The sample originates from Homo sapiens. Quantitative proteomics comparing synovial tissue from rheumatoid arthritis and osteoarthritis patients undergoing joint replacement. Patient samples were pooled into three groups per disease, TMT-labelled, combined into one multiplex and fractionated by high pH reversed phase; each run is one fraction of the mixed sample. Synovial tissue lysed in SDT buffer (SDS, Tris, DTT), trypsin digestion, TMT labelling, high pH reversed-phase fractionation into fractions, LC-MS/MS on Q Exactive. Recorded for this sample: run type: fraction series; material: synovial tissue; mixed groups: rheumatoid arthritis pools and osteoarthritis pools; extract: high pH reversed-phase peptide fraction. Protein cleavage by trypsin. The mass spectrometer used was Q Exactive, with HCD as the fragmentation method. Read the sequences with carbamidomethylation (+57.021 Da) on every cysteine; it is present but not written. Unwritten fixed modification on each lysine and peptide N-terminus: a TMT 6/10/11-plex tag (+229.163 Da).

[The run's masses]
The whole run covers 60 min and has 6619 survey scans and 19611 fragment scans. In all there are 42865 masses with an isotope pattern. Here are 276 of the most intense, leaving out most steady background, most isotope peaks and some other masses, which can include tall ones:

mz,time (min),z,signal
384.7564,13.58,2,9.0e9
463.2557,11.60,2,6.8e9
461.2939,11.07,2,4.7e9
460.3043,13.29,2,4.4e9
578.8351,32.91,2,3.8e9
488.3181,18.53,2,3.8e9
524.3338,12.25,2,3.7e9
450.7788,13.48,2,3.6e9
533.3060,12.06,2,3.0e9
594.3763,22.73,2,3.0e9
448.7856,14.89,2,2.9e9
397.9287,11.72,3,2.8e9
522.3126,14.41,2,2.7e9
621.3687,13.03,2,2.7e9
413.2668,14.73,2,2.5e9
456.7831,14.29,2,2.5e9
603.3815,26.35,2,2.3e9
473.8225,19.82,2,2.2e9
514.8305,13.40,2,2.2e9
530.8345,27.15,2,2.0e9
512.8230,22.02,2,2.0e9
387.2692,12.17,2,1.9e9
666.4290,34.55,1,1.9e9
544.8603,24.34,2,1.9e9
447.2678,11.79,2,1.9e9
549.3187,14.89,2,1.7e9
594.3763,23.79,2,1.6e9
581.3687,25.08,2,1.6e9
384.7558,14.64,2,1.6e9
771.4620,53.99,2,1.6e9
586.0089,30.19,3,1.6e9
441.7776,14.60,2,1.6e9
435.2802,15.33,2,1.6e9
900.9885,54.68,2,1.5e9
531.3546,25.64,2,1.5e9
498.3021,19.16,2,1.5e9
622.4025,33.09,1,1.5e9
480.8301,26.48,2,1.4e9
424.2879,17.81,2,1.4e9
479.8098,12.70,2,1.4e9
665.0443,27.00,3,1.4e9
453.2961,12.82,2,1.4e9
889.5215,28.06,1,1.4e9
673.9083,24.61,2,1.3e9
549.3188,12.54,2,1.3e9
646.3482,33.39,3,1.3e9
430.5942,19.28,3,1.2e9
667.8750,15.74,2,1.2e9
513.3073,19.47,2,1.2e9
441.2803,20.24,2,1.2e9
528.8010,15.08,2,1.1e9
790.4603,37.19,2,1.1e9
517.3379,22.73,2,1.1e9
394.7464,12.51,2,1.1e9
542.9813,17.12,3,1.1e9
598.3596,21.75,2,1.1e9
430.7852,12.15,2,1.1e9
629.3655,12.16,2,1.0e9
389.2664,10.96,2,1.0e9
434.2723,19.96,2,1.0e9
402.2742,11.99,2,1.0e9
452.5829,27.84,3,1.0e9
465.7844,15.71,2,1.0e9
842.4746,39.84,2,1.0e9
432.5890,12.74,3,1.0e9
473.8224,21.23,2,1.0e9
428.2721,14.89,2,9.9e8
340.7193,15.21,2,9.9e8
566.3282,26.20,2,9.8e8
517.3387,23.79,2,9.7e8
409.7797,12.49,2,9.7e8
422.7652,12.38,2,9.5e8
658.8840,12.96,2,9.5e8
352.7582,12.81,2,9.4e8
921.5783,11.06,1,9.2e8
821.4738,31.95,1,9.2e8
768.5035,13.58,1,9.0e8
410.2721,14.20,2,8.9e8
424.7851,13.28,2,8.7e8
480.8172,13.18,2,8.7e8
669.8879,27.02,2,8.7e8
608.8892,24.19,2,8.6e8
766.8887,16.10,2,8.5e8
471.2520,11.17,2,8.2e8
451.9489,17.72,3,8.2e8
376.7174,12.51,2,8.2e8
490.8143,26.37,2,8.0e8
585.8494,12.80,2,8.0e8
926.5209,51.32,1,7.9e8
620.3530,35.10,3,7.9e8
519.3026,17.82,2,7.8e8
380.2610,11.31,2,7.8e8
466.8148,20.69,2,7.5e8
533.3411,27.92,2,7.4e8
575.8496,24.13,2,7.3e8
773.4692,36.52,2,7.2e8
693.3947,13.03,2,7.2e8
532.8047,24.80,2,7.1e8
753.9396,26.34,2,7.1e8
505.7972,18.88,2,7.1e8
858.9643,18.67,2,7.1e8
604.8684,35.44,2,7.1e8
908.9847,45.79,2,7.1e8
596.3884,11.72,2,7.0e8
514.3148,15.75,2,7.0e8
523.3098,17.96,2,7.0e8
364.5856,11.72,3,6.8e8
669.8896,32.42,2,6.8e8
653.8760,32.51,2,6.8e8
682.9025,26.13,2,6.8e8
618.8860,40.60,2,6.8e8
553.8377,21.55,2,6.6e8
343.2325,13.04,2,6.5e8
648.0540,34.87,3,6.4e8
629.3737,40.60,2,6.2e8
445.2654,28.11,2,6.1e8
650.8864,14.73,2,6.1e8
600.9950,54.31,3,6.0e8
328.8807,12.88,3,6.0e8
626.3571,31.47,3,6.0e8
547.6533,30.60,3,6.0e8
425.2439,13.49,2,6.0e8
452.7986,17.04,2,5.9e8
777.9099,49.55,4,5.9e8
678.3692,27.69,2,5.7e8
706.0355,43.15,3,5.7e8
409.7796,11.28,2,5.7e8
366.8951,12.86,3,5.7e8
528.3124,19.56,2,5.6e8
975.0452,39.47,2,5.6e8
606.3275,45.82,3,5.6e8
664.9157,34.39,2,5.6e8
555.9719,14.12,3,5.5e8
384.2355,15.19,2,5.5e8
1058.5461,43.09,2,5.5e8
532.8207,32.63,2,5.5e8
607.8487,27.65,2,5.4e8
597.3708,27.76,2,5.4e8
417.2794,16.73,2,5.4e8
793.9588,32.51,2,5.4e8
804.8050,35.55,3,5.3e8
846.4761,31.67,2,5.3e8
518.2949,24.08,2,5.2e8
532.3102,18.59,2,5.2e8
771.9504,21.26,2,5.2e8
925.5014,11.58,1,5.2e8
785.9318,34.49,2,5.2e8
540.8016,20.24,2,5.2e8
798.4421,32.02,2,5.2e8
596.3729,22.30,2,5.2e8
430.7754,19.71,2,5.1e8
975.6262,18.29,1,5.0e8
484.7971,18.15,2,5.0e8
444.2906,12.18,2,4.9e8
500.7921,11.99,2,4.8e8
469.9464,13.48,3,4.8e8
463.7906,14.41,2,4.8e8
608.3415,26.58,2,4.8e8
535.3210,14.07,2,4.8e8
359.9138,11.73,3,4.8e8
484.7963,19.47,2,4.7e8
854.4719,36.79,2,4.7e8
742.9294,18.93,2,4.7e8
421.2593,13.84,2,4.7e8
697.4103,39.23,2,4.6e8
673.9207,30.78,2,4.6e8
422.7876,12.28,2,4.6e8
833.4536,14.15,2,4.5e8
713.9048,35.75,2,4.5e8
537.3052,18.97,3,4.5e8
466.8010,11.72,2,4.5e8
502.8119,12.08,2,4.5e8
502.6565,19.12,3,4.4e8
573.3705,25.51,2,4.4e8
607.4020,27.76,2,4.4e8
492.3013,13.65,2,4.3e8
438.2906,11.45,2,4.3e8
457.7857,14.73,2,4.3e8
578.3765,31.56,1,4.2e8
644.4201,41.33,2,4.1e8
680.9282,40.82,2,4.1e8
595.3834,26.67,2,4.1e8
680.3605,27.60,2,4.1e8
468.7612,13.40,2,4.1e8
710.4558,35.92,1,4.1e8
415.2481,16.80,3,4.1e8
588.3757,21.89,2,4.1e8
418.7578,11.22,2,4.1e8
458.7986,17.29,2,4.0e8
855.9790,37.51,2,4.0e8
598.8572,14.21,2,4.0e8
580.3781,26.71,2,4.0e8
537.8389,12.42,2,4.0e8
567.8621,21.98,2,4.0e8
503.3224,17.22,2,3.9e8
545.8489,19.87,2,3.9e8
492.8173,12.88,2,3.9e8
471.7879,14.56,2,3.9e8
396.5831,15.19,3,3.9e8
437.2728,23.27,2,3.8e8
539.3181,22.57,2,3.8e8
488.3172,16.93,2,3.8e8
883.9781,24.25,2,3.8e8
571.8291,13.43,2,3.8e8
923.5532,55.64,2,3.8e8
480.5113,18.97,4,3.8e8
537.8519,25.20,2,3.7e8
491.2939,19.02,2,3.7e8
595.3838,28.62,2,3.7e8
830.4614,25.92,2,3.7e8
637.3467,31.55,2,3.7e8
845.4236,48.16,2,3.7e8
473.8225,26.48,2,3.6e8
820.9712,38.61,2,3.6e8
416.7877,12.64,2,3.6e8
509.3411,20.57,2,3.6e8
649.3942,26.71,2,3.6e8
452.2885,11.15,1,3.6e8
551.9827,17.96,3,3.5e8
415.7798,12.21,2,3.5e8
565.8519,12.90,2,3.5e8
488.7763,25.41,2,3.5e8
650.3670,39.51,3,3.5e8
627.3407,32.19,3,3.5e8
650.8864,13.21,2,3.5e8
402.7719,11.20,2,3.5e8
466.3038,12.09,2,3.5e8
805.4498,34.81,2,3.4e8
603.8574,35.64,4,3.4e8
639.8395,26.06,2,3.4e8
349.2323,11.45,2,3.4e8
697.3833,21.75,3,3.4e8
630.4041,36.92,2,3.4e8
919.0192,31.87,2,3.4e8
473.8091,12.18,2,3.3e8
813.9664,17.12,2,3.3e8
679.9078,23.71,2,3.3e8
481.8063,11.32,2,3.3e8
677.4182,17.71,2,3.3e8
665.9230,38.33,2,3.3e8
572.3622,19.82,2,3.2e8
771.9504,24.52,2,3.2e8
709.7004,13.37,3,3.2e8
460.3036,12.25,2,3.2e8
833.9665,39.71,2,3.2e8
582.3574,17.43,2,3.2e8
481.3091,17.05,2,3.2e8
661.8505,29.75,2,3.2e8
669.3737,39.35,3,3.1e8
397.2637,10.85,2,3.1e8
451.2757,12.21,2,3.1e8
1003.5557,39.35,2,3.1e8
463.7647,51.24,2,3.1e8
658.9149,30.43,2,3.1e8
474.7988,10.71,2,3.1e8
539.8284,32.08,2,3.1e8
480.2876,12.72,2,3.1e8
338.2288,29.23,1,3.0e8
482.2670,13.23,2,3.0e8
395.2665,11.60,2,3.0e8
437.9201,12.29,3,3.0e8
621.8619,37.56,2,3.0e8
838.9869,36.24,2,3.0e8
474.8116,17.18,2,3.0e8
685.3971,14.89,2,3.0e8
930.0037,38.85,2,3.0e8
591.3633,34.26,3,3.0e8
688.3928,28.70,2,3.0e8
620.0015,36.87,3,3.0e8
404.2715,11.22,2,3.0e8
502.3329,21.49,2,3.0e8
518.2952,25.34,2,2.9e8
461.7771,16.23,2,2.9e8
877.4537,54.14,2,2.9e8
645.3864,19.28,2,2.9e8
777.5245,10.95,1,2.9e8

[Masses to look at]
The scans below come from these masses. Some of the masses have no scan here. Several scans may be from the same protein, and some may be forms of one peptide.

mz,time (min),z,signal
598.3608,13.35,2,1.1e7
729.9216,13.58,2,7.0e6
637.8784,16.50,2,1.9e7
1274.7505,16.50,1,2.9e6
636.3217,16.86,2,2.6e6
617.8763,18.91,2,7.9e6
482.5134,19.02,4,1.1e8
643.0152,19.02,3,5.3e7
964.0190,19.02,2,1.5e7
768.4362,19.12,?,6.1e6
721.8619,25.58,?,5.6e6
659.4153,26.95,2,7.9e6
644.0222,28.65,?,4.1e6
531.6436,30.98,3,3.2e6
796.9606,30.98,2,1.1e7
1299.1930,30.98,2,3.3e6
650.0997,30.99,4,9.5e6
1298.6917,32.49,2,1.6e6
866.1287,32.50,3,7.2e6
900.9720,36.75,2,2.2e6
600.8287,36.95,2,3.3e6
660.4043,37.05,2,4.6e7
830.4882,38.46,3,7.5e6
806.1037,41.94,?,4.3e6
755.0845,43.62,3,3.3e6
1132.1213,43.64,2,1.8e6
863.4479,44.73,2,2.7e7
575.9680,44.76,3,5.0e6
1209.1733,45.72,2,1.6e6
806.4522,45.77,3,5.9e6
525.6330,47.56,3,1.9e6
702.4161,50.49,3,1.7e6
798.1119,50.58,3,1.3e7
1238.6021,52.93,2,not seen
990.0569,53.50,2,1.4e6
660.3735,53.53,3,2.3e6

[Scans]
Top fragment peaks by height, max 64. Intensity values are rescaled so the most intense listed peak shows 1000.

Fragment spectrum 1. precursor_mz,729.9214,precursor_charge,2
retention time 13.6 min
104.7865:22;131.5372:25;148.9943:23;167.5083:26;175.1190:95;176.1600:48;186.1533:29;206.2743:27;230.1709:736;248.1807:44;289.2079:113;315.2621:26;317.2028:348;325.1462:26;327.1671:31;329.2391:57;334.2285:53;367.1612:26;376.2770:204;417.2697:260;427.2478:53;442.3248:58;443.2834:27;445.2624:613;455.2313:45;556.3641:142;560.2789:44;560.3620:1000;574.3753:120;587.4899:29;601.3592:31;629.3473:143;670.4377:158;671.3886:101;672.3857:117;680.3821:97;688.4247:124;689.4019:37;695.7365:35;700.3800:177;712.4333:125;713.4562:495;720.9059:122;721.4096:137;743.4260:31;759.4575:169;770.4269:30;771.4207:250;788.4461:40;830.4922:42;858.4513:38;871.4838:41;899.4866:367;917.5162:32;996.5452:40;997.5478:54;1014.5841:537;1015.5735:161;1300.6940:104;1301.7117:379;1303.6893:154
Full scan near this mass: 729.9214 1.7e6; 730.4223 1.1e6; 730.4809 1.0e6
Top candidate: SQPSAAQPSK (confidence 99%)
From: Synaptopodin-2 (SYNPO2, Q9UMS6)
Peak assignments: whole tag at 230.1709; a1 at 289.2079; b1 at 317.2028; internal PSAA at 327.1671; y1 at 376.2770; a2 at 417.2697; b2-18 at 427.2478; b2 at 445.2624; y3 at 560.3620; b4 at 629.3473; y4-17 at 671.3886; a5 at 672.3857; y4 at 688.4247; b5 at 700.3800; parent-18^2 at 720.9059; parent-17^2 at 721.4096; a6 at 743.4260; y5 at 759.4575; b6 at 771.4207; y6 at 830.4922; a7 at 871.4838; b7 at 899.4866; y7 at 917.5162; b8 at 996.5452; y8-17 at 997.5478; y8 at 1014.5841

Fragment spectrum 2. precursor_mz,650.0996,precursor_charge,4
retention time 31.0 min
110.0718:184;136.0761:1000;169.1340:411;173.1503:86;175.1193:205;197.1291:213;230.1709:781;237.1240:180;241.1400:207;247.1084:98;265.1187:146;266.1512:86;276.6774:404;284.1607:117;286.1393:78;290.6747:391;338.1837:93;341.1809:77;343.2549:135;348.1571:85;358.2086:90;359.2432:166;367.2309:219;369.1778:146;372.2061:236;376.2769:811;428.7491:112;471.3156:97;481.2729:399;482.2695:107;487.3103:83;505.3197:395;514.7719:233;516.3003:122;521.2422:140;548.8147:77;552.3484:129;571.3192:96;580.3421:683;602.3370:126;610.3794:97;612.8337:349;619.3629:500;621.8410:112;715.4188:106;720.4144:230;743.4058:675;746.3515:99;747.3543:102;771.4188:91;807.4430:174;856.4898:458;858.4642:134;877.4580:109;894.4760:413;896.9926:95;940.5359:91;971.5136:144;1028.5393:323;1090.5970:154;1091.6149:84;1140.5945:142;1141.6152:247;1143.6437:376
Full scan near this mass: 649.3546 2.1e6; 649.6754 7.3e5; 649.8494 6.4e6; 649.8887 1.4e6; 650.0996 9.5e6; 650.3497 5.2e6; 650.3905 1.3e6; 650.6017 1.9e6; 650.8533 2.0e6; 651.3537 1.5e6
Top candidate: HNVYIN(deam)GITYTPVSSTNEK as its M+1 isotope (confidence 90%)
From: Alpha-2-macroglobulin (A2M, P01023)
Peak assignments: H immonium at 110.0718; Y immonium at 136.0761; internal PV-28 at 169.1340; internal PV at 197.1291; whole tag at 230.1709; internal TY-28 at 237.1240; b2^2 at 241.1400; internal TY-18 at 247.1084; internal TY at 265.1187; internal PVS-18 at 266.1512; internal PVS at 284.1607; internal IN(deam)G at 286.1393; b3^2 at 290.6747; b1 at 367.2309; b4^2 at 372.2061; y1 at 376.2769; b5^2 at 428.7491; b2 at 481.2729; y2-18 at 487.3103; y2 at 505.3197; b7^2 at 514.7719; a3 at 552.3484; b8^2 at 571.3192; b3 at 580.3421; y3-17 at 602.3370; b9-18^2 at 612.8337; y3 at 619.3629; b9^2 at 621.8410; y4 at 720.4144; b4 at 743.4058; y5 at 807.4430; b5 at 856.4898; y6 at 894.4760; b6 at 971.5136; b7 at 1028.5393; y8 at 1090.5970; b8 at 1141.6152

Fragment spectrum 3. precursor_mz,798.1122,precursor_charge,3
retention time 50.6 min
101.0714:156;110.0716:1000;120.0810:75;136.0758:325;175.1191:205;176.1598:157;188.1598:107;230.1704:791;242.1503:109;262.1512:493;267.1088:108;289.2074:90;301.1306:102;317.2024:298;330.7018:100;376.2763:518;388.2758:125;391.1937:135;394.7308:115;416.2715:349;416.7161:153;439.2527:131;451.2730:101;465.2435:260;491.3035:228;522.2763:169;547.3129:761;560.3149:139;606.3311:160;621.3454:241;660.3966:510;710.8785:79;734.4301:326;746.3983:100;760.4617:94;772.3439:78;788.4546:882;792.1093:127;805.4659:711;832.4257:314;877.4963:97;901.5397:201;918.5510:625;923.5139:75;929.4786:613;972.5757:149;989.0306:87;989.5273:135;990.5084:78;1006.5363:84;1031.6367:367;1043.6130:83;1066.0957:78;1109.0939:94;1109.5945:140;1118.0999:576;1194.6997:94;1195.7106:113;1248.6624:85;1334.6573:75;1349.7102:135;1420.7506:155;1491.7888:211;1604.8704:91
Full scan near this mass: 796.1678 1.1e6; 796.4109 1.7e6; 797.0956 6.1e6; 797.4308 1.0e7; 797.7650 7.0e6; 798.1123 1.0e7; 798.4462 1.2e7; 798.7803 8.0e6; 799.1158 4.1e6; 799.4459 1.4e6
Top candidate: SVMLQIAATELEKEESR (confidence 99%)
From: Troponin I, fast skeletal muscle (TNNI2, P48788)
Peak assignments: Q immonium at 101.0714; y1 at 175.1191; whole tag at 230.1704; internal LQ at 242.1503; y2 at 262.1512; a1 at 289.2074; b1 at 317.2024; a2 at 388.2758; y3 at 391.1937; b2 at 416.2715; y5^2 at 439.2527; b3 at 547.3129; y7^2 at 560.3149; b4 at 660.3966; y10^2 at 710.8785; y11^2 at 746.3983; a5 at 760.4617; b5 at 788.4546; parent-18^3 at 792.1093; y5 at 877.4963; b6 at 901.5397; y14^2 at 923.5139; b7 at 972.5757; y15^2 at 989.0306; y15^2+i at 989.5273; y6 at 1006.5363; b8 at 1043.6130; b15^2 at 1066.0957; y8 at 1248.6624; y9 at 1349.7102; y10 at 1420.7506; y11 at 1491.7888; y12 at 1604.8704

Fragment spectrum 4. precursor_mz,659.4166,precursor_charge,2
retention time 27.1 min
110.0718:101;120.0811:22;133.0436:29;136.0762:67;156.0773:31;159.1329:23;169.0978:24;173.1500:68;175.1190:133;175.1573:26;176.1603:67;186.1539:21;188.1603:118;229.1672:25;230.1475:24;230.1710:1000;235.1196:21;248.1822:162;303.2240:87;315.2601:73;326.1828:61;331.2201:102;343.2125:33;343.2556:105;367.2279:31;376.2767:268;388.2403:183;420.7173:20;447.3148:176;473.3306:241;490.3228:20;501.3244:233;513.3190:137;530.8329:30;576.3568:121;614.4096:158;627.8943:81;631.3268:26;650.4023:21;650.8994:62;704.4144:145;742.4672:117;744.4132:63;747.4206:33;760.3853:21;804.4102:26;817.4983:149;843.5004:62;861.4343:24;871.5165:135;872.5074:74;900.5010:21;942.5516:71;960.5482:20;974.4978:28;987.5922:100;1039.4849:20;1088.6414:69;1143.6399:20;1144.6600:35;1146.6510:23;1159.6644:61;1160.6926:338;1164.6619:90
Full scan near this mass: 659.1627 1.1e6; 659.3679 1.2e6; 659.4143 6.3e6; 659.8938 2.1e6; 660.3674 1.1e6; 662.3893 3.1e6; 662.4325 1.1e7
Top candidate: TGILQEAK (confidence 90%)
From: Synaptopodin-2 (SYNPO2, Q9UMS6)
Peak assignments: whole tag at 230.1710; a1 at 303.2240; b1 at 331.2201; y1 at 376.2767; b2 at 388.2403; y2 at 447.3148; a3 at 473.3306; b3 at 501.3244; y3 at 576.3568; b4 at 614.4096; parent-18^2 at 650.4023; parent-17^2 at 650.8994; y4 at 704.4144; b5 at 742.4672; y5 at 817.4983; b6 at 871.5165; b7 at 942.5516

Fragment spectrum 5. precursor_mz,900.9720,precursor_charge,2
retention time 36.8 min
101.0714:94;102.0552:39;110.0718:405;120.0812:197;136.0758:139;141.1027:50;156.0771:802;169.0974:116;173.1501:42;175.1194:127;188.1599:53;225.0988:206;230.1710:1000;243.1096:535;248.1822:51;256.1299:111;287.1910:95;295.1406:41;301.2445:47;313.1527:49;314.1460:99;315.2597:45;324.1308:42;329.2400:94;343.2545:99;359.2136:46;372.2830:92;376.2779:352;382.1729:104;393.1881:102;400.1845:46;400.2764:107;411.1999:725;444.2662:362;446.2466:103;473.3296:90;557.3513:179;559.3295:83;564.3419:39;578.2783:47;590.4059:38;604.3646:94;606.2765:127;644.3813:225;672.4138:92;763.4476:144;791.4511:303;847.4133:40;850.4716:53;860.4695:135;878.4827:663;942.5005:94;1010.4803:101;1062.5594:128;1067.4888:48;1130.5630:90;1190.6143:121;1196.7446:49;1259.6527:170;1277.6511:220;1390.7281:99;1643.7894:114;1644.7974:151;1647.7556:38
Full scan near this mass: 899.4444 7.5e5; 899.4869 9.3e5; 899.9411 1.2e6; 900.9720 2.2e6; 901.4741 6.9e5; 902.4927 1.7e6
Top candidate: VDLSFSPSQSLPASH (confidence 99%)
From: Alpha-2-macroglobulin (A2M, P01023)
Peak assignments: Q immonium at 101.0714; H immonium at 110.0718; F immonium at 120.0812; internal PA-28 at 141.1027; y1 at 156.0771; internal PA at 169.0974; y2-18 at 225.0988; whole tag at 230.1710; y2 at 243.1096; internal PAS at 256.1299; internal PSQ-18 at 295.1406; a1 at 301.2445; internal PSQ at 313.1527; y3 at 314.1460; b1 at 329.2400; y4-18 at 393.1881; internal SPSQ at 400.1845; y4 at 411.1999; b2 at 444.2662; b3 at 557.3513; b4 at 644.3813; b5 at 791.4511; b6-18 at 860.4695; b6 at 878.4827; y10 at 1010.4803; b8 at 1062.5594; b9 at 1190.6143; b10-18 at 1259.6527; b10 at 1277.6511; b11 at 1390.7281

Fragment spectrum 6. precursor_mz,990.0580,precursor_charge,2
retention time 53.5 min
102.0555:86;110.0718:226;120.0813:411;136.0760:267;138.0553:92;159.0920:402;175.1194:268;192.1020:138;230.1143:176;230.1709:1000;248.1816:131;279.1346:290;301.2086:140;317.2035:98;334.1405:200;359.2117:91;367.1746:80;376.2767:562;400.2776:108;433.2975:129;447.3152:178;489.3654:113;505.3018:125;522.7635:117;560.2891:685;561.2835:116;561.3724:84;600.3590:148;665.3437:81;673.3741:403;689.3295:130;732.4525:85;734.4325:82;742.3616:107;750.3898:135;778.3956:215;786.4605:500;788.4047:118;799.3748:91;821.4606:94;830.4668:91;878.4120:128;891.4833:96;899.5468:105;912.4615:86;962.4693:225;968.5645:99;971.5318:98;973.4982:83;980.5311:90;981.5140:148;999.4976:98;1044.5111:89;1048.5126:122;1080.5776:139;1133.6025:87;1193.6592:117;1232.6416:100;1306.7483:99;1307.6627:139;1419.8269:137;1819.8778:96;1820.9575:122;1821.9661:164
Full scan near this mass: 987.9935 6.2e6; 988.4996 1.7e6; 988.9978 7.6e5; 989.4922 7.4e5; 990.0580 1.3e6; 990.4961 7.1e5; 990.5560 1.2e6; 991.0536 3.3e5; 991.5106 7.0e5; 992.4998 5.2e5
Top candidate: SQDILLSVENTVIYR (confidence 90%)
From: Vitamin K-dependent protein S (PROS1, P07225)
Peak assignments: E immonium at 102.0555; Y immonium at 136.0760; y1 at 175.1194; whole tag at 230.1709; b1 at 317.2035; b3 at 560.2891; b4 at 673.3741; b5 at 786.4605; b6 at 899.5468; b7-18 at 968.5645; y9 at 1080.5776; y10 at 1193.6592; y11 at 1306.7483; y12 at 1419.8269

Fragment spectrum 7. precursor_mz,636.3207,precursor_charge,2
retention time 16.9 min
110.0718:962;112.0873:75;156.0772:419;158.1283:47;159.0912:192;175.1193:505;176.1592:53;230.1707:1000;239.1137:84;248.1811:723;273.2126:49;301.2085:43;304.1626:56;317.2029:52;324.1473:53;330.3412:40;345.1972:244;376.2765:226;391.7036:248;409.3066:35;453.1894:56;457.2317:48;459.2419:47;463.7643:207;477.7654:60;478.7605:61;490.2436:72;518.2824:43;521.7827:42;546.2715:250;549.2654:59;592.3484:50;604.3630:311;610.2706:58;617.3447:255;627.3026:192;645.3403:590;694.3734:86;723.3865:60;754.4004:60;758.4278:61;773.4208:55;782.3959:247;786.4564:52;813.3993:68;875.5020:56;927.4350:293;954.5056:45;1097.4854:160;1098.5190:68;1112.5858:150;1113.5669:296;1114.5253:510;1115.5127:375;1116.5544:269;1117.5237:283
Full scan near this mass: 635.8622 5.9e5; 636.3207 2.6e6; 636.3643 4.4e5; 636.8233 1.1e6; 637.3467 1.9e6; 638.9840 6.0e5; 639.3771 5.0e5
Top candidate: DNSVHWER (confidence 99%)
From: Alpha-2-macroglobulin (A2M, P01023)
Peak assignments: H immonium at 110.0718; R-17 immonium at 112.0873; W immonium at 159.0912; y1 at 175.1193; whole tag at 230.1707; y2 at 304.1626; a1 at 317.2029; b1 at 345.1972; b5^2 at 391.7036; internal HWE at 453.1894; b2 at 459.2419; y3 at 490.2436; a3 at 518.2824; b3 at 546.2715; b7^2 at 549.2654; y4-17 at 610.2706; a4 at 617.3447; y4 at 627.3026; b4 at 645.3403; a5 at 754.4004; b5 at 782.3959; y6 at 813.3993; y7 at 927.4350

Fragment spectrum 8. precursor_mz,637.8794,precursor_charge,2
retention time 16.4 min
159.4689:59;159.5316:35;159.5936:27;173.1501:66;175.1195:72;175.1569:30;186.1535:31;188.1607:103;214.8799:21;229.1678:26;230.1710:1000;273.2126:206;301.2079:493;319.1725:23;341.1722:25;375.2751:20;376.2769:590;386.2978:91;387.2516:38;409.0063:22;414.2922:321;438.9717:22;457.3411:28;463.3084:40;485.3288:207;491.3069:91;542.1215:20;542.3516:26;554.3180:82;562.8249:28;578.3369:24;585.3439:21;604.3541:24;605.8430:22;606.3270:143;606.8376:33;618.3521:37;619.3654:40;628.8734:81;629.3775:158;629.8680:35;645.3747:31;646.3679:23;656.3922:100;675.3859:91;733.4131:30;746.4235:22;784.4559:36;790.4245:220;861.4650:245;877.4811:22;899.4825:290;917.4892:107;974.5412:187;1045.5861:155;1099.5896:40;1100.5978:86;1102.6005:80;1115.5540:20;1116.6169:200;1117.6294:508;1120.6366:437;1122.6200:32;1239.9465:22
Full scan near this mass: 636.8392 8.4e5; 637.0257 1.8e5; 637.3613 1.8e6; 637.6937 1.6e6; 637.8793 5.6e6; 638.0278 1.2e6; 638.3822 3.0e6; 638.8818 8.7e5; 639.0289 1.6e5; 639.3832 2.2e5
Top candidate: ALAGNQDK (confidence 99%)
From: Alpha-2-macroglobulin (A2M, P01023)
Peak assignments: whole tag at 230.1710; a1 at 273.2126; b1 at 301.2079; y1 at 376.2769; a2 at 386.2978; b2 at 414.2922; a3 at 457.3411; b3 at 485.3288; y2 at 491.3069; b4 at 542.3516; y3 at 619.3654; parent-18^2 at 628.8734; b5 at 656.3922; y4 at 733.4131; b6 at 784.4559; y5 at 790.4245; y6 at 861.4650; b7 at 899.4825; y7 at 974.5412

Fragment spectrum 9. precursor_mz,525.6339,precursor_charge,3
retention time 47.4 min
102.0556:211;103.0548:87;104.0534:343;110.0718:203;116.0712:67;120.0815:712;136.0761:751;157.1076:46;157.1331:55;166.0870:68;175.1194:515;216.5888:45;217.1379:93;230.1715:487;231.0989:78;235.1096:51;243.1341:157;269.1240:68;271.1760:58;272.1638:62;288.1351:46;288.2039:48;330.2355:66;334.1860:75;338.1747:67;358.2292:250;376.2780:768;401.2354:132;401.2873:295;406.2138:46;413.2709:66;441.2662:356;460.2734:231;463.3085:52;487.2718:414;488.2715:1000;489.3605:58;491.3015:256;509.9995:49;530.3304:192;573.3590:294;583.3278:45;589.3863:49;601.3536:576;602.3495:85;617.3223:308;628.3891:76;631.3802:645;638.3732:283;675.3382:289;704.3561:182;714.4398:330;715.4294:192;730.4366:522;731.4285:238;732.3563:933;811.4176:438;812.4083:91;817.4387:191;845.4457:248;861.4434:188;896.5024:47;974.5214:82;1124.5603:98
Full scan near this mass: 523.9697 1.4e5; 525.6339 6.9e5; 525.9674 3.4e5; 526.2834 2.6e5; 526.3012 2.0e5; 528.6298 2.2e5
Top candidate: QEMGGIVTELIR (confidence 99%)
From: CD82 antigen (CD82, P27701)
Peak assignments: E immonium at 102.0556; M immonium at 104.0534; y1-18 at 157.1076; y1 at 175.1194; whole tag at 230.1715; y2-17 at 271.1760; y2 at 288.2039; a1 at 330.2355; b1 at 358.2292; y3 at 401.2873; b2 at 487.2718; y4 at 530.3304; y5 at 631.3802; b4 at 675.3382; a5 at 704.3561; b5 at 732.3563; b6 at 845.4457

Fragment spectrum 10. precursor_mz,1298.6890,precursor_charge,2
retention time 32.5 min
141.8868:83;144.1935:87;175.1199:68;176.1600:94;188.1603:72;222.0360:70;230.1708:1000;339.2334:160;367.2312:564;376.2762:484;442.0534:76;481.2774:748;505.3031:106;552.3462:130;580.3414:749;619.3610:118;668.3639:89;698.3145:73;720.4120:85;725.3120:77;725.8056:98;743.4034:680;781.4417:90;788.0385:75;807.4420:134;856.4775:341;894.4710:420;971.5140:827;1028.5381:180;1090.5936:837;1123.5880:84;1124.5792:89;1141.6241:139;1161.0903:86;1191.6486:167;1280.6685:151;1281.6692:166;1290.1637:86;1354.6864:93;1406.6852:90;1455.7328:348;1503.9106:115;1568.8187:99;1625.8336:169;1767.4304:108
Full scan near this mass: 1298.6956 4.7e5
Top candidate: HNVYIN(deam)GITYTPVSSTNEK (confidence 99%)
From: Alpha-2-macroglobulin (A2M, P01023)
Peak assignments: whole tag at 230.1708; a1 at 339.2334; b1 at 367.2312; y1 at 376.2762; b2 at 481.2774; a3 at 552.3462; b3 at 580.3414; y3 at 619.3610; y4 at 720.4120; b4 at 743.4034; y5 at 807.4420; b5 at 856.4775; y6 at 894.4710; b6 at 971.5140; b7 at 1028.5381; y8 at 1090.5936; b8-18 at 1123.5880; b8-17 at 1124.5792; b8 at 1141.6241; y9 at 1191.6486; parent-17^2 at 1290.1637; y10 at 1354.6864; y11 at 1455.7328; y12 at 1568.8187; y13 at 1625.8336

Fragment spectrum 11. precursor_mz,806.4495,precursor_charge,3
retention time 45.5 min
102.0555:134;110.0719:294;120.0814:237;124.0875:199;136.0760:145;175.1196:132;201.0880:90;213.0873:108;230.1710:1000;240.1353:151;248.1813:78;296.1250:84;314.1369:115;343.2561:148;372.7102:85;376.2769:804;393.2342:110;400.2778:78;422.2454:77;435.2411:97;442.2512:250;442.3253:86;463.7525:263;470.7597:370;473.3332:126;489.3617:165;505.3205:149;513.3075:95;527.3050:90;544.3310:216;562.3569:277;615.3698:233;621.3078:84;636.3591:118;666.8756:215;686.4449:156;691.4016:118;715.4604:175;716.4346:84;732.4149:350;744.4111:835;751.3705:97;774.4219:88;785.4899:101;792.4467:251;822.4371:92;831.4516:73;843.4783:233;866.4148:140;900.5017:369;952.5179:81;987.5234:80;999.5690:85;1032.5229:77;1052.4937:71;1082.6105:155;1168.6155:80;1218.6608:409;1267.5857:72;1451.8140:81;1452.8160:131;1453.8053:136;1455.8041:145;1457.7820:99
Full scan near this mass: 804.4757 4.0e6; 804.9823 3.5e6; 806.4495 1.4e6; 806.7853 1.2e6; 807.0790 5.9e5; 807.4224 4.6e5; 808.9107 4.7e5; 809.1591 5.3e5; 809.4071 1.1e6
Top candidate: SAGVAEVGVTVPDTITEWK (confidence 99%)
From: Alpha-2-macroglobulin (A2M, P01023)
Peak assignments: E immonium at 102.0555; whole tag at 230.1710; internal PDT-18 at 296.1250; internal PDT at 314.1369; y1 at 376.2769; b4 at 544.3310; y2 at 562.3569; b5 at 615.3698; y3 at 691.4016; b6 at 744.4111; y4 at 792.4467; b7 at 843.4783; b8 at 900.5017; b9 at 999.5690; b10-18 at 1082.6105; y8 at 1218.6608

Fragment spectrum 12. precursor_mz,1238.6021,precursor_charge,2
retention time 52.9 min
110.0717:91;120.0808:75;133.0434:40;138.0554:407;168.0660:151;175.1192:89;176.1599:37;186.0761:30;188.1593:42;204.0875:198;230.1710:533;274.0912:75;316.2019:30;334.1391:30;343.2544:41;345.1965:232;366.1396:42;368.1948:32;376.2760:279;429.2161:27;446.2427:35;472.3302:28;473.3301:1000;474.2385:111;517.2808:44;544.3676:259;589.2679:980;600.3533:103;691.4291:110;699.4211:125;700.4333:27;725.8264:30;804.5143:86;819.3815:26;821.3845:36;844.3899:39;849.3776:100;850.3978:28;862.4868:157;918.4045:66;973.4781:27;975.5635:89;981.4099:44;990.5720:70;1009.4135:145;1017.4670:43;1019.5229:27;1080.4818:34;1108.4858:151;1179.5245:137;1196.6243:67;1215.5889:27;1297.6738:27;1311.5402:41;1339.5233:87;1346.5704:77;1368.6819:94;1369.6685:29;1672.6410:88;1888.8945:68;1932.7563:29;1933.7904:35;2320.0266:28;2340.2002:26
Top candidate: DEDPYCVACFGELFAPK (confidence 99%)
From: Four and a half LIM domains protein 3 (FHL3, Q13643)
Peak assignments: F immonium at 120.0808; C(cam) immonium at 133.0434; whole tag at 230.1710; internal FGE at 334.1391; b1 at 345.1965; y1 at 376.2760; a2 at 446.2427; y2 at 473.3301; b2 at 474.2385; y3 at 544.3676; b3 at 589.2679; y4 at 691.4291; y5 at 804.5143; a5 at 821.3845; b5 at 849.3776; y7 at 990.5720; b6 at 1009.4135; a7 at 1080.4818; b7 at 1108.4858; b8 at 1179.5245; y9 at 1297.6738; b9 at 1339.5233

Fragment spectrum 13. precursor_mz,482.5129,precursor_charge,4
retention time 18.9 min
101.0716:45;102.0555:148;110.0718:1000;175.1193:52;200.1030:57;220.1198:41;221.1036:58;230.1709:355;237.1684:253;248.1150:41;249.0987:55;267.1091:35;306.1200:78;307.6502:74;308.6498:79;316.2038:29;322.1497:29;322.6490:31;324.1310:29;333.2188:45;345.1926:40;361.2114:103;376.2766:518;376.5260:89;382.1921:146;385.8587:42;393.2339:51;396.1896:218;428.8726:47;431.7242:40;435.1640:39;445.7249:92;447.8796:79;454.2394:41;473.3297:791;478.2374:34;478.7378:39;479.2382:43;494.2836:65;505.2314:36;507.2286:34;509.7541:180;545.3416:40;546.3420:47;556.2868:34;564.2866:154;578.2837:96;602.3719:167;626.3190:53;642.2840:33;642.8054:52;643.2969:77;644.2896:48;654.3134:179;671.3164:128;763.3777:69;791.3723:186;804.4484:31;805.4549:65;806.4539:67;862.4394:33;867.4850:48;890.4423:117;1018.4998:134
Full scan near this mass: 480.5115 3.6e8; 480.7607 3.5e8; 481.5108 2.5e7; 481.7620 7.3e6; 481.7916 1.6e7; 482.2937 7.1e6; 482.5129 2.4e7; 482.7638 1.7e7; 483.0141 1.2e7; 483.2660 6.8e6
Top candidate: YTCHVQHEGLPK (confidence 99%)
From: HLA class I histocompatibility antigen, A alpha chain (HLA-A, P04439) (or a close relative)
Peak assignments: Q immonium at 101.0716; E immonium at 102.0555; H immonium at 110.0718; whole tag at 230.1709; y2^2 at 237.1684; internal HE-18 at 249.0987; internal HE at 267.1091; internal HEG-18 at 306.1200; internal HEG at 324.1310; y1 at 376.2766; b7^3 at 385.8587; b1 at 393.2339; b4^2 at 396.1896; b8^3 at 428.8726; b5^2 at 445.7249; b9^3 at 447.8796; y2 at 473.3297; b2 at 494.2836; b6^2 at 509.7541; b7^2 at 578.2837; a3 at 626.3190; b8^2 at 642.8054; b3 at 654.3134; b9^2 at 671.3164; a4 at 763.3777; b4 at 791.3723; b5 at 890.4423; b6 at 1018.4998

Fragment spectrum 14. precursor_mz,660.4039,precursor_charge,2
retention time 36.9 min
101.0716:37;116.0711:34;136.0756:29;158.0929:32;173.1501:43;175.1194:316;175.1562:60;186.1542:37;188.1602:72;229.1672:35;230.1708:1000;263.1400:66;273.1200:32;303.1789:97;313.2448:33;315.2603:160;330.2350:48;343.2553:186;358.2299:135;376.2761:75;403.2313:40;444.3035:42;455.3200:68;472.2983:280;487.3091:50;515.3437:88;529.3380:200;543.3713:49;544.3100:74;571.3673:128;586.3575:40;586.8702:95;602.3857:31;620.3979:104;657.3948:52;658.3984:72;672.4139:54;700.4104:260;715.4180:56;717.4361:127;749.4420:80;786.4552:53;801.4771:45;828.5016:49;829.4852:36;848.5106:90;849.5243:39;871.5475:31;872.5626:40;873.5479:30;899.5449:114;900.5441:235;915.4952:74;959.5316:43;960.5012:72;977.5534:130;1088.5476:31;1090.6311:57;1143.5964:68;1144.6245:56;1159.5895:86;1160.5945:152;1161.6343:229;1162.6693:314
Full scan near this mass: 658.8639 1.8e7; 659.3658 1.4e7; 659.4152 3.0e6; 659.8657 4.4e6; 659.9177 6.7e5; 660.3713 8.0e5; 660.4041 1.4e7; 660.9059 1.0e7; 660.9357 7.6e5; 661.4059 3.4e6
Top candidate: IVEEMLK (confidence 55%); IEVEMLK (confidence 30%); other (confidence 15%)
The peaks leave doubt about the order of one residue pair.
From: Kinesin-like protein KIF15 (KIF15, Q9NS87), if the peptide is right
Peak assignments for the first candidate: whole tag at 230.1708; a1 at 315.2603; b1 at 343.2553; y1 at 376.2761; a3 at 543.3713; b3 at 571.3673; y3-18 at 602.3857; y3 at 620.3979; a4 at 672.4139; b4 at 700.4104; y4 at 749.4420; y6-18 at 959.5316; y6 at 977.5534

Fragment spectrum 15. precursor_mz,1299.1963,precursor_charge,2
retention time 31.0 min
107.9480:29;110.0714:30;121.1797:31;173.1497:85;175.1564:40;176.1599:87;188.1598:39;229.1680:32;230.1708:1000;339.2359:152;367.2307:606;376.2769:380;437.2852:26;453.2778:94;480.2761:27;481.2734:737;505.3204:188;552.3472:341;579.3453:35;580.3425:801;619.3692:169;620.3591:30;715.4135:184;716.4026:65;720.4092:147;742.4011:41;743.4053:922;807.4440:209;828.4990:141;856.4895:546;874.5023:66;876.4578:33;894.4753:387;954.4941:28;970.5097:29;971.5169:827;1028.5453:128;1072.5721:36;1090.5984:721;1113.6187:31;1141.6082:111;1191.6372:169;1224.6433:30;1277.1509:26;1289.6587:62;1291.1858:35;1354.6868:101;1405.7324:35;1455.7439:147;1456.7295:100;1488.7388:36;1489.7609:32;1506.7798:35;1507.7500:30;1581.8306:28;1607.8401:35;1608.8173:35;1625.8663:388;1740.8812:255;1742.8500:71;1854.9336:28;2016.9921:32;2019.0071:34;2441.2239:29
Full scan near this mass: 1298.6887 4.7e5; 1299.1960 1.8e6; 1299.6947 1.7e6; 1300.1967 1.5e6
Top candidate: HNVYIN(deam)GITYTPVSSTNEK as its M+1 isotope (confidence 90%)
From: Alpha-2-macroglobulin (A2M, P01023)
Peak assignments: H immonium at 110.0714; whole tag at 230.1708; a1 at 339.2359; b1 at 367.2307; y1 at 376.2769; a2 at 453.2778; b2 at 481.2734; y2 at 505.3204; a3 at 552.3472; b3 at 580.3425; y3 at 619.3692; a4 at 715.4135; y4 at 720.4092; b4 at 743.4053; y5 at 807.4440; a5 at 828.4990; b5 at 856.4895; y6-18 at 876.4578; y6 at 894.4753; b6-17 at 954.4941; b6 at 971.5169; b7 at 1028.5453; y8 at 1090.5984; y9 at 1191.6372; b10 at 1405.7324; y11 at 1455.7439; b11-17 at 1489.7609; b11 at 1506.7798; y13-18 at 1607.8401; y13-17 at 1608.8173; y13 at 1625.8663; y14 at 1740.8812

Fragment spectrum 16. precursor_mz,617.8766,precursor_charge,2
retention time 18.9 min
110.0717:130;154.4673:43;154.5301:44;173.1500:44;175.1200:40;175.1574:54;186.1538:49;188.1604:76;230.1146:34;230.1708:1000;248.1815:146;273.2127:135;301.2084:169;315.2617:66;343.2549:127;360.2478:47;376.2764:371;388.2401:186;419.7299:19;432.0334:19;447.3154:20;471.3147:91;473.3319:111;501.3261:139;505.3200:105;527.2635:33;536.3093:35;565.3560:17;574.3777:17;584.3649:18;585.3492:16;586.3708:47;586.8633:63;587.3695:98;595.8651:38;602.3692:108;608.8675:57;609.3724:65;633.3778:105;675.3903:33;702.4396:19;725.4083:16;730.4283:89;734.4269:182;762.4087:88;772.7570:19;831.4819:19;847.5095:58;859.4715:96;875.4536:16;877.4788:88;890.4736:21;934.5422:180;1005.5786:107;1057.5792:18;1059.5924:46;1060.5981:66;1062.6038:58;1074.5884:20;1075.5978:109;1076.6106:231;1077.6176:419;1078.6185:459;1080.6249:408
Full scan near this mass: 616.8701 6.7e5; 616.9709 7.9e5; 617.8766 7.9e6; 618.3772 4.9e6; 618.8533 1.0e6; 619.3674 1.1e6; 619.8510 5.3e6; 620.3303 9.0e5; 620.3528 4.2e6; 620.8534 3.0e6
Top candidate: ASLTQEK (confidence 99%)
From: NADP-dependent malic enzyme (ME1, P48163)
Peak assignments: whole tag at 230.1708; a1 at 273.2127; b1 at 301.2084; a2 at 360.2478; y1 at 376.2764; b2 at 388.2401; a3 at 473.3319; b3 at 501.3261; y2 at 505.3200; a4 at 574.3777; b4-18 at 584.3649; b4 at 602.3692; parent-18^2 at 608.8675; parent-18^2+i at 609.3724; y3 at 633.3778; a5 at 702.4396; b5 at 730.4283; y4 at 734.4269; a6 at 831.4819; y5 at 847.5095; b6 at 859.4715; y6 at 934.5422

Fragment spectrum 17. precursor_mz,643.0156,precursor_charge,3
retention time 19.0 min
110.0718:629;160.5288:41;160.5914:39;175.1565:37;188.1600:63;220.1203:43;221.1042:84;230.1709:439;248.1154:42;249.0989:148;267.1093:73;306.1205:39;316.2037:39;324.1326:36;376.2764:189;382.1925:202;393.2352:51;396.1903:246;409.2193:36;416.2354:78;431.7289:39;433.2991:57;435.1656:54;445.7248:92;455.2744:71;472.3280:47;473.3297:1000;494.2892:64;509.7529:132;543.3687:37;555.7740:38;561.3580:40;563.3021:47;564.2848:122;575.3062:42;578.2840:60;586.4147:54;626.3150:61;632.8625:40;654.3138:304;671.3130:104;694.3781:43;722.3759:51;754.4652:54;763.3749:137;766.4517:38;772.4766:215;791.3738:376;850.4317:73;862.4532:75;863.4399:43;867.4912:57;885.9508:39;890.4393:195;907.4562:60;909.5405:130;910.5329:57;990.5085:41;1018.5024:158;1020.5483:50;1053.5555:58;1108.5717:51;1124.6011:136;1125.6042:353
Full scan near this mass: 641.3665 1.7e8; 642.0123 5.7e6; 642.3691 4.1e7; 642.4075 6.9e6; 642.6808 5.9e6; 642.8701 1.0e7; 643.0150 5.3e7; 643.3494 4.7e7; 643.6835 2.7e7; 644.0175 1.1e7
Same neutral mass as scan 13, at another charge and at about the same time. The peaks in common include that scan's b5, b5^2, b6, b6^2, b7^2, b9^2, y1 and y2.
Top candidate: YTCHVQHEGLPK (confidence 99%)
From: HLA class I histocompatibility antigen, A alpha chain (HLA-A, P04439) (or a close relative)
Peak assignments: H immonium at 110.0718; whole tag at 230.1709; internal HE-18 at 249.0989; internal HE at 267.1093; internal HEG-18 at 306.1205; internal HEG at 324.1326; y1 at 376.2764; b1 at 393.2352; b4^2 at 396.1903; b5^2 at 445.7248; y6^2 at 455.2744; y2 at 473.3297; b6^2 at 509.7529; b7^2 at 578.2840; y3 at 586.4147; a3 at 626.3150; b3 at 654.3138; b9^2 at 671.3130; y5-18 at 754.4652; a4 at 763.3749; y5 at 772.4766; b4 at 791.3738; a5 at 862.4532; b5 at 890.4393; y6 at 909.5405; a6 at 990.5085; b6 at 1018.5024

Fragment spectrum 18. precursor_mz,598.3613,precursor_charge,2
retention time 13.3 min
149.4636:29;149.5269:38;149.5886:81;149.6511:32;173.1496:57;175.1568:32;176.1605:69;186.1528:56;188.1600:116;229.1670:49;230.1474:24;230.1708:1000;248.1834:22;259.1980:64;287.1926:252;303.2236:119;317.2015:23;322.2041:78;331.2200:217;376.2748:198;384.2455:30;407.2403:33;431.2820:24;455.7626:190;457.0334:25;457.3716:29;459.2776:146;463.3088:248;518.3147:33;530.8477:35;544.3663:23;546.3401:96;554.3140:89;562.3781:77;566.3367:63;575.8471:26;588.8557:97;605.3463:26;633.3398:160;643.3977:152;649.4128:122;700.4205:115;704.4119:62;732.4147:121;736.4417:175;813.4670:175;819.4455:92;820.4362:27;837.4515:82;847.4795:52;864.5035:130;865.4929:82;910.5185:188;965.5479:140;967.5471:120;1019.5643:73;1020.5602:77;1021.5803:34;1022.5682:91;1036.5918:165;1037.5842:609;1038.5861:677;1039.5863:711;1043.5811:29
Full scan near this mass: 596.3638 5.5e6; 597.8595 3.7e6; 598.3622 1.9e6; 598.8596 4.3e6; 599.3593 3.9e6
Top candidate: TQSSVSK as its M+1 isotope (confidence 99%)
From: Synaptopodin-2 (SYNPO2, Q9UMS6)
Peak assignments: whole tag at 230.1708; a1 at 303.2236; b1 at 331.2200; y1 at 376.2748; a2 at 431.2820; b2 at 459.2776; y2 at 463.3088; a3 at 518.3147; y3-18 at 544.3663; y3 at 562.3781; parent-18^2 at 588.8557; a4 at 605.3463; b4 at 633.3398; y4 at 649.4128; a5 at 704.4119; b5 at 732.4147; y5 at 736.4417; b6 at 819.4455; y6-17 at 847.4795; y6 at 864.5035

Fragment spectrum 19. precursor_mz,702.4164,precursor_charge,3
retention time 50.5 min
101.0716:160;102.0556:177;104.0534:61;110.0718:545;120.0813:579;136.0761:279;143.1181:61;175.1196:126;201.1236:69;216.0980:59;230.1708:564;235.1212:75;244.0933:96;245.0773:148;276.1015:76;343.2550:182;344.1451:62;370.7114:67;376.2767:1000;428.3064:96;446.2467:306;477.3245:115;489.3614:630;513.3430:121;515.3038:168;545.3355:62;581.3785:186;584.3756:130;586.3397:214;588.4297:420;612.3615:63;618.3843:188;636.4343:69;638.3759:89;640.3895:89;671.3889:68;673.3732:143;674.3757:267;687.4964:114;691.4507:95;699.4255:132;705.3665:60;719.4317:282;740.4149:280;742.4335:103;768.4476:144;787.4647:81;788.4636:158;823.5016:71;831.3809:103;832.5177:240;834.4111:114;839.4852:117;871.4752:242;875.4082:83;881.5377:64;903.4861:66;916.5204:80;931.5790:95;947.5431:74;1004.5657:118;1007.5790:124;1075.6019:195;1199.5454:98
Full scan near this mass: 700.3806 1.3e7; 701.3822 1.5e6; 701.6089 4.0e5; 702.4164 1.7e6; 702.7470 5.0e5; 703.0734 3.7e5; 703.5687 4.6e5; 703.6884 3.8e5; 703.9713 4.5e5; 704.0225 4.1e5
Top candidate: IFQTLN(deam)GAVDEVVLK (confidence 99%)
From: Procollagen-lysine,2-oxoglutarate 5-dioxygenase 2 (PLOD2, O00469)
Peak assignments: Q immonium at 101.0716; E immonium at 102.0556; F immonium at 120.0813; whole tag at 230.1708; internal N(deam)GA at 244.0933; b1 at 343.2550; internal VDE at 344.1451; y1 at 376.2767; y2 at 489.3614; y3 at 588.4297; b3 at 618.3843; y4 at 687.4964; b4 at 719.4317; b5 at 832.5177; b6 at 947.5431; b7 at 1004.5657; b8 at 1075.6019

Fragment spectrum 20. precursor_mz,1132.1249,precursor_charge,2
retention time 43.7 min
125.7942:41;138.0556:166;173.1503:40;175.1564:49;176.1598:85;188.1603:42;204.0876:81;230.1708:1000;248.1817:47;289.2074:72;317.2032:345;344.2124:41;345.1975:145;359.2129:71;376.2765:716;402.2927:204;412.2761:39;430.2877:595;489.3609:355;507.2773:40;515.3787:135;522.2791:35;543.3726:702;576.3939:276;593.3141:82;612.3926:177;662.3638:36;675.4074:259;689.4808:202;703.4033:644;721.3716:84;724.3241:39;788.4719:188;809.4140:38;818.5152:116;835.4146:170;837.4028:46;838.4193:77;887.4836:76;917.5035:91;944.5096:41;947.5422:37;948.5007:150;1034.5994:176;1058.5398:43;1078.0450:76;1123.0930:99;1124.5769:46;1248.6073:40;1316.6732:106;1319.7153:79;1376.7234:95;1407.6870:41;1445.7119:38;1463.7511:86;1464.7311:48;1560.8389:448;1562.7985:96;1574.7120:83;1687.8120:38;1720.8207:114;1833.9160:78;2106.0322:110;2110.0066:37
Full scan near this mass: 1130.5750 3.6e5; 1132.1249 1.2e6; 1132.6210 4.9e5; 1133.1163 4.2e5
Top candidate: SLLCPSGGEVSEELSLK (confidence 99%)
From: Alpha-2-macroglobulin (A2M, P01023)
Peak assignments: whole tag at 230.1708; a1 at 289.2074; b1 at 317.2032; y1 at 376.2765; a2 at 402.2927; b2-18 at 412.2761; b2 at 430.2877; y2 at 489.3609; a3 at 515.3787; b3 at 543.3726; y3 at 576.3939; a4 at 675.4074; y4 at 689.4808; b4 at 703.4033; y5 at 818.5152; b6 at 887.4836; b7 at 944.5096; y6 at 947.5422; y7 at 1034.5994; parent-18^2 at 1123.0930; b11 at 1316.6732; y10 at 1319.7153; y11 at 1376.7234; b12 at 1445.7119; y12 at 1463.7511; y13 at 1560.8389; b14 at 1687.8120; y15 at 1833.9160

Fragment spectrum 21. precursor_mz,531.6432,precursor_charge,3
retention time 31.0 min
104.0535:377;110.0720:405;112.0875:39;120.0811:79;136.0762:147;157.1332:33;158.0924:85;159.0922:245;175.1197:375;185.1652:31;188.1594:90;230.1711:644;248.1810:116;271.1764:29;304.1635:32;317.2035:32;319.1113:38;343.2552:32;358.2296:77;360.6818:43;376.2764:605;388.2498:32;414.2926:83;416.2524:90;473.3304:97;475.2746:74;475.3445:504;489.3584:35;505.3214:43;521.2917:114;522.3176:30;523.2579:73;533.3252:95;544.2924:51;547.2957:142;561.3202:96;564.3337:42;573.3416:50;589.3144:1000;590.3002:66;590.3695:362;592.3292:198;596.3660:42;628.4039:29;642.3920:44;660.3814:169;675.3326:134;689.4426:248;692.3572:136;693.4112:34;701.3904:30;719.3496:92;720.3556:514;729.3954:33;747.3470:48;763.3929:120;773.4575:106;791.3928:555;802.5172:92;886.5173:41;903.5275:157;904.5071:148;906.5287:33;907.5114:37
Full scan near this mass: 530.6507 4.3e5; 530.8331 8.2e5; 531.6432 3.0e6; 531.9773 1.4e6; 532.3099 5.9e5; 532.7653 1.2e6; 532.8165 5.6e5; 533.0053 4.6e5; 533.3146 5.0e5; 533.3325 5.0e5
Top candidate: SASNMAIVDVK (confidence 99%)
From: Alpha-2-macroglobulin (A2M, P01023)
Peak assignments: M immonium at 104.0535; whole tag at 230.1711; b1 at 317.2035; y1 at 376.2764; b3 at 475.2746; y2 at 475.3445; a4 at 561.3202; y3-17 at 573.3416; b4 at 589.3144; y3 at 590.3695; y4 at 689.4426; a5 at 692.3572; b5 at 720.3556; a6 at 763.3929; b6 at 791.3928; y5 at 802.5172

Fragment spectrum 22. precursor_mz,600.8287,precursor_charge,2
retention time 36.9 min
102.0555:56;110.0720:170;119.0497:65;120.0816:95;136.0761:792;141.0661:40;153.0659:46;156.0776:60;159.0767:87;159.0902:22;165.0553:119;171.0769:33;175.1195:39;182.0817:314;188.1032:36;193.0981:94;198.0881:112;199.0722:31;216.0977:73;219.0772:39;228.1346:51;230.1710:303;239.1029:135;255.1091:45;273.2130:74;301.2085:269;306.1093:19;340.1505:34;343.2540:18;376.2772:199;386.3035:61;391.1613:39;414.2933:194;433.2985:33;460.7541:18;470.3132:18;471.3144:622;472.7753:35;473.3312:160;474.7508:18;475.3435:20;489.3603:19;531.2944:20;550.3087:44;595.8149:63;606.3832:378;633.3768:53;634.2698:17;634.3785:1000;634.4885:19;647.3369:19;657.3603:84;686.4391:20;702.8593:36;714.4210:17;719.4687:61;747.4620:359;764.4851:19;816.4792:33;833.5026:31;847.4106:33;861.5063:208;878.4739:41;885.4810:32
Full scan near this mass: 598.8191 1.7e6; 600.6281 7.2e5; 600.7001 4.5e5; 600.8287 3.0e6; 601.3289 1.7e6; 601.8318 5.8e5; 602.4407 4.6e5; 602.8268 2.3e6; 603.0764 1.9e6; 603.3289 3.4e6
Top candidate: AIGYLNTGY (confidence 99%)
From: Alpha-2-macroglobulin (A2M, P01023)
Peak assignments: Y immonium at 136.0761; internal TG-18 at 141.0661; internal TG at 159.0767; y1 at 182.0817; internal NT-28 at 188.1032; internal NT-18 at 198.0881; internal NT at 216.0977; internal LN at 228.1346; whole tag at 230.1710; y2 at 239.1029; a1 at 273.2130; b1 at 301.2085; y3 at 340.1505; b2 at 414.2933; b3 at 471.3144; a4 at 606.3832; b4 at 634.3785; a5 at 719.4687; b5 at 747.4620; b6 at 861.5063

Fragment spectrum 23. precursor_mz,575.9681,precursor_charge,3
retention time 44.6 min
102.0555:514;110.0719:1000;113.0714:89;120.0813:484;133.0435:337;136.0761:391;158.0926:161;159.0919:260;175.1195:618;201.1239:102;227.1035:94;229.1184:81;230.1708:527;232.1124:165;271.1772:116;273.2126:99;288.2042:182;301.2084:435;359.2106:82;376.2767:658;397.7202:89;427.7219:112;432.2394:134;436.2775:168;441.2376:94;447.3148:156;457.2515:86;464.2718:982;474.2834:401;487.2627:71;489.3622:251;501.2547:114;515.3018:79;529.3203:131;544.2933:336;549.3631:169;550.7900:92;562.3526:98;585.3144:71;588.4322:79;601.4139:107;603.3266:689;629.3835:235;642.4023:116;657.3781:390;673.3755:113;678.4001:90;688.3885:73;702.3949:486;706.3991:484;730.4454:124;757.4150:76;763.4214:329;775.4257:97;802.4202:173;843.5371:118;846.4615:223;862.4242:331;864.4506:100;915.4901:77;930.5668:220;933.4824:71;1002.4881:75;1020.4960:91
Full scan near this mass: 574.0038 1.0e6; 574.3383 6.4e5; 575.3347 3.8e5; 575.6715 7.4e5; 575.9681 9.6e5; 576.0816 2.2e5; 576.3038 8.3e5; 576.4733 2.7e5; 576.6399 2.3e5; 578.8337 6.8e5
Top candidate: AYLEGTCVEWLR (confidence 99%)
From: HLA class I histocompatibility antigen, C alpha chain (HLA-C, P10321)
Peak assignments: E immonium at 102.0555; C(cam) immonium at 133.0435; Y immonium at 136.0761; y1-17 at 158.0926; W immonium at 159.0919; y1 at 175.1195; internal VE-28 at 201.1239; internal VE at 229.1184; whole tag at 230.1708; y2-17 at 271.1772; a1 at 273.2126; y2 at 288.2042; b1 at 301.2084; a2 at 436.2775; b2 at 464.2718; y3 at 474.2834; a3 at 549.3631; y4-18 at 585.3144; y4 at 603.3266; a4 at 678.4001; b4-18 at 688.3885; y5 at 702.3949; b4 at 706.3991; b5 at 763.4214; b6-18 at 846.4615; y6 at 862.4242; y8-18 at 1002.4881; y8 at 1020.4960

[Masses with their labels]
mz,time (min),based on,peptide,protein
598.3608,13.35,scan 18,TQSSVSK as its M+1 isotope,SYNPO2
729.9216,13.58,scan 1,SQPSAAQPSK,SYNPO2
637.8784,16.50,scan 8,ALAGNQDK,A2M
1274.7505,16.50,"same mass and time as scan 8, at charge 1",ALAGNQDK,A2M
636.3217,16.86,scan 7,DNSVHWER,A2M
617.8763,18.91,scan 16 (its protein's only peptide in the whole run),ASLTQEK,ME1 (rests on one peptide)
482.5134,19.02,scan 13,YTCHVQHEGLPK,HLA-A (or a close relative)
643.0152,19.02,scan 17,YTCHVQHEGLPK,HLA-A (or a close relative)
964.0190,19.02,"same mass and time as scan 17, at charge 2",YTCHVQHEGLPK,HLA-A (or a close relative)
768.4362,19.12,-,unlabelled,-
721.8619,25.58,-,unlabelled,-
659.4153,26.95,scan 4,TGILQEAK,SYNPO2
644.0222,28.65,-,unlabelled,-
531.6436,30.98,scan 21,SASNMAIVDVK,A2M
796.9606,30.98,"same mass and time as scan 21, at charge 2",SASNMAIVDVK,A2M
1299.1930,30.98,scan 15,HNVYIN(deam)GITYTPVSSTNEK as its M+1 isotope,A2M
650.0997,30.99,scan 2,HNVYIN(deam)GITYTPVSSTNEK as its M+1 isotope,A2M
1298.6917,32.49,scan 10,HNVYIN(deam)GITYTPVSSTNEK,A2M
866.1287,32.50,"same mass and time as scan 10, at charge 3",HNVYIN(deam)GITYTPVSSTNEK,A2M
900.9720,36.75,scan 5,VDLSFSPSQSLPASH,A2M
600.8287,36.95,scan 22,AIGYLNTGY,A2M
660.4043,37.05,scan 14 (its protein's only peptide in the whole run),IVEEMLK (uncertain),"KIF15, if the peptide is right (rests on one peptide)"
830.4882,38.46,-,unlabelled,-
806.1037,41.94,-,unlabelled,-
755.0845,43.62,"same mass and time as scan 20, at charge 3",SLLCPSGGEVSEELSLK,A2M
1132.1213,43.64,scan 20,SLLCPSGGEVSEELSLK,A2M
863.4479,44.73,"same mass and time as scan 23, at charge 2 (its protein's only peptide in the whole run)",AYLEGTCVEWLR,HLA-C (rests on one peptide)
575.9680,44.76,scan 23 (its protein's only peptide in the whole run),AYLEGTCVEWLR,HLA-C (rests on one peptide)
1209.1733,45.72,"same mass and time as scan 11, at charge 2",SAGVAEVGVTVPDTITEWK,A2M
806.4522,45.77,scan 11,SAGVAEVGVTVPDTITEWK,A2M
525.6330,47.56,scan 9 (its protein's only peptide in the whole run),QEMGGIVTELIR,CD82 (rests on one peptide)
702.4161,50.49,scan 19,IFQTLN(deam)GAVDEVVLK,PLOD2
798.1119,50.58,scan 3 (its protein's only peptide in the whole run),SVMLQIAATELEKEESR,TNNI2 (rests on one peptide)
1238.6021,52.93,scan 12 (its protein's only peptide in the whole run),DEDPYCVACFGELFAPK,FHL3 (rests on one peptide)
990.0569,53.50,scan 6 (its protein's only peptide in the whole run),SQDILLSVENTVIYR,PROS1 (rests on one peptide)
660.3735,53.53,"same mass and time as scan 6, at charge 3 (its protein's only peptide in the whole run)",SQDILLSVENTVIYR,PROS1 (rests on one peptide)

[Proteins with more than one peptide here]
- Scans 1, 4 and 18: 3 peptides of Synaptopodin-2 (SYNPO2, Q9UMS6). These scans cover residues 546-552, 681-688 and 940-949 of its 1093 residues.
- Scans 2, 5, 7, 8, 10, 11, 15, 20, 21 and 22: 8 peptides of Alpha-2-macroglobulin (A2M, P01023). These scans cover residues 568-582, 646-664, 748-766, 918-934, 1004-1012, 1155-1162, 1178-1185 and 1374-1384 of its 1474 residues.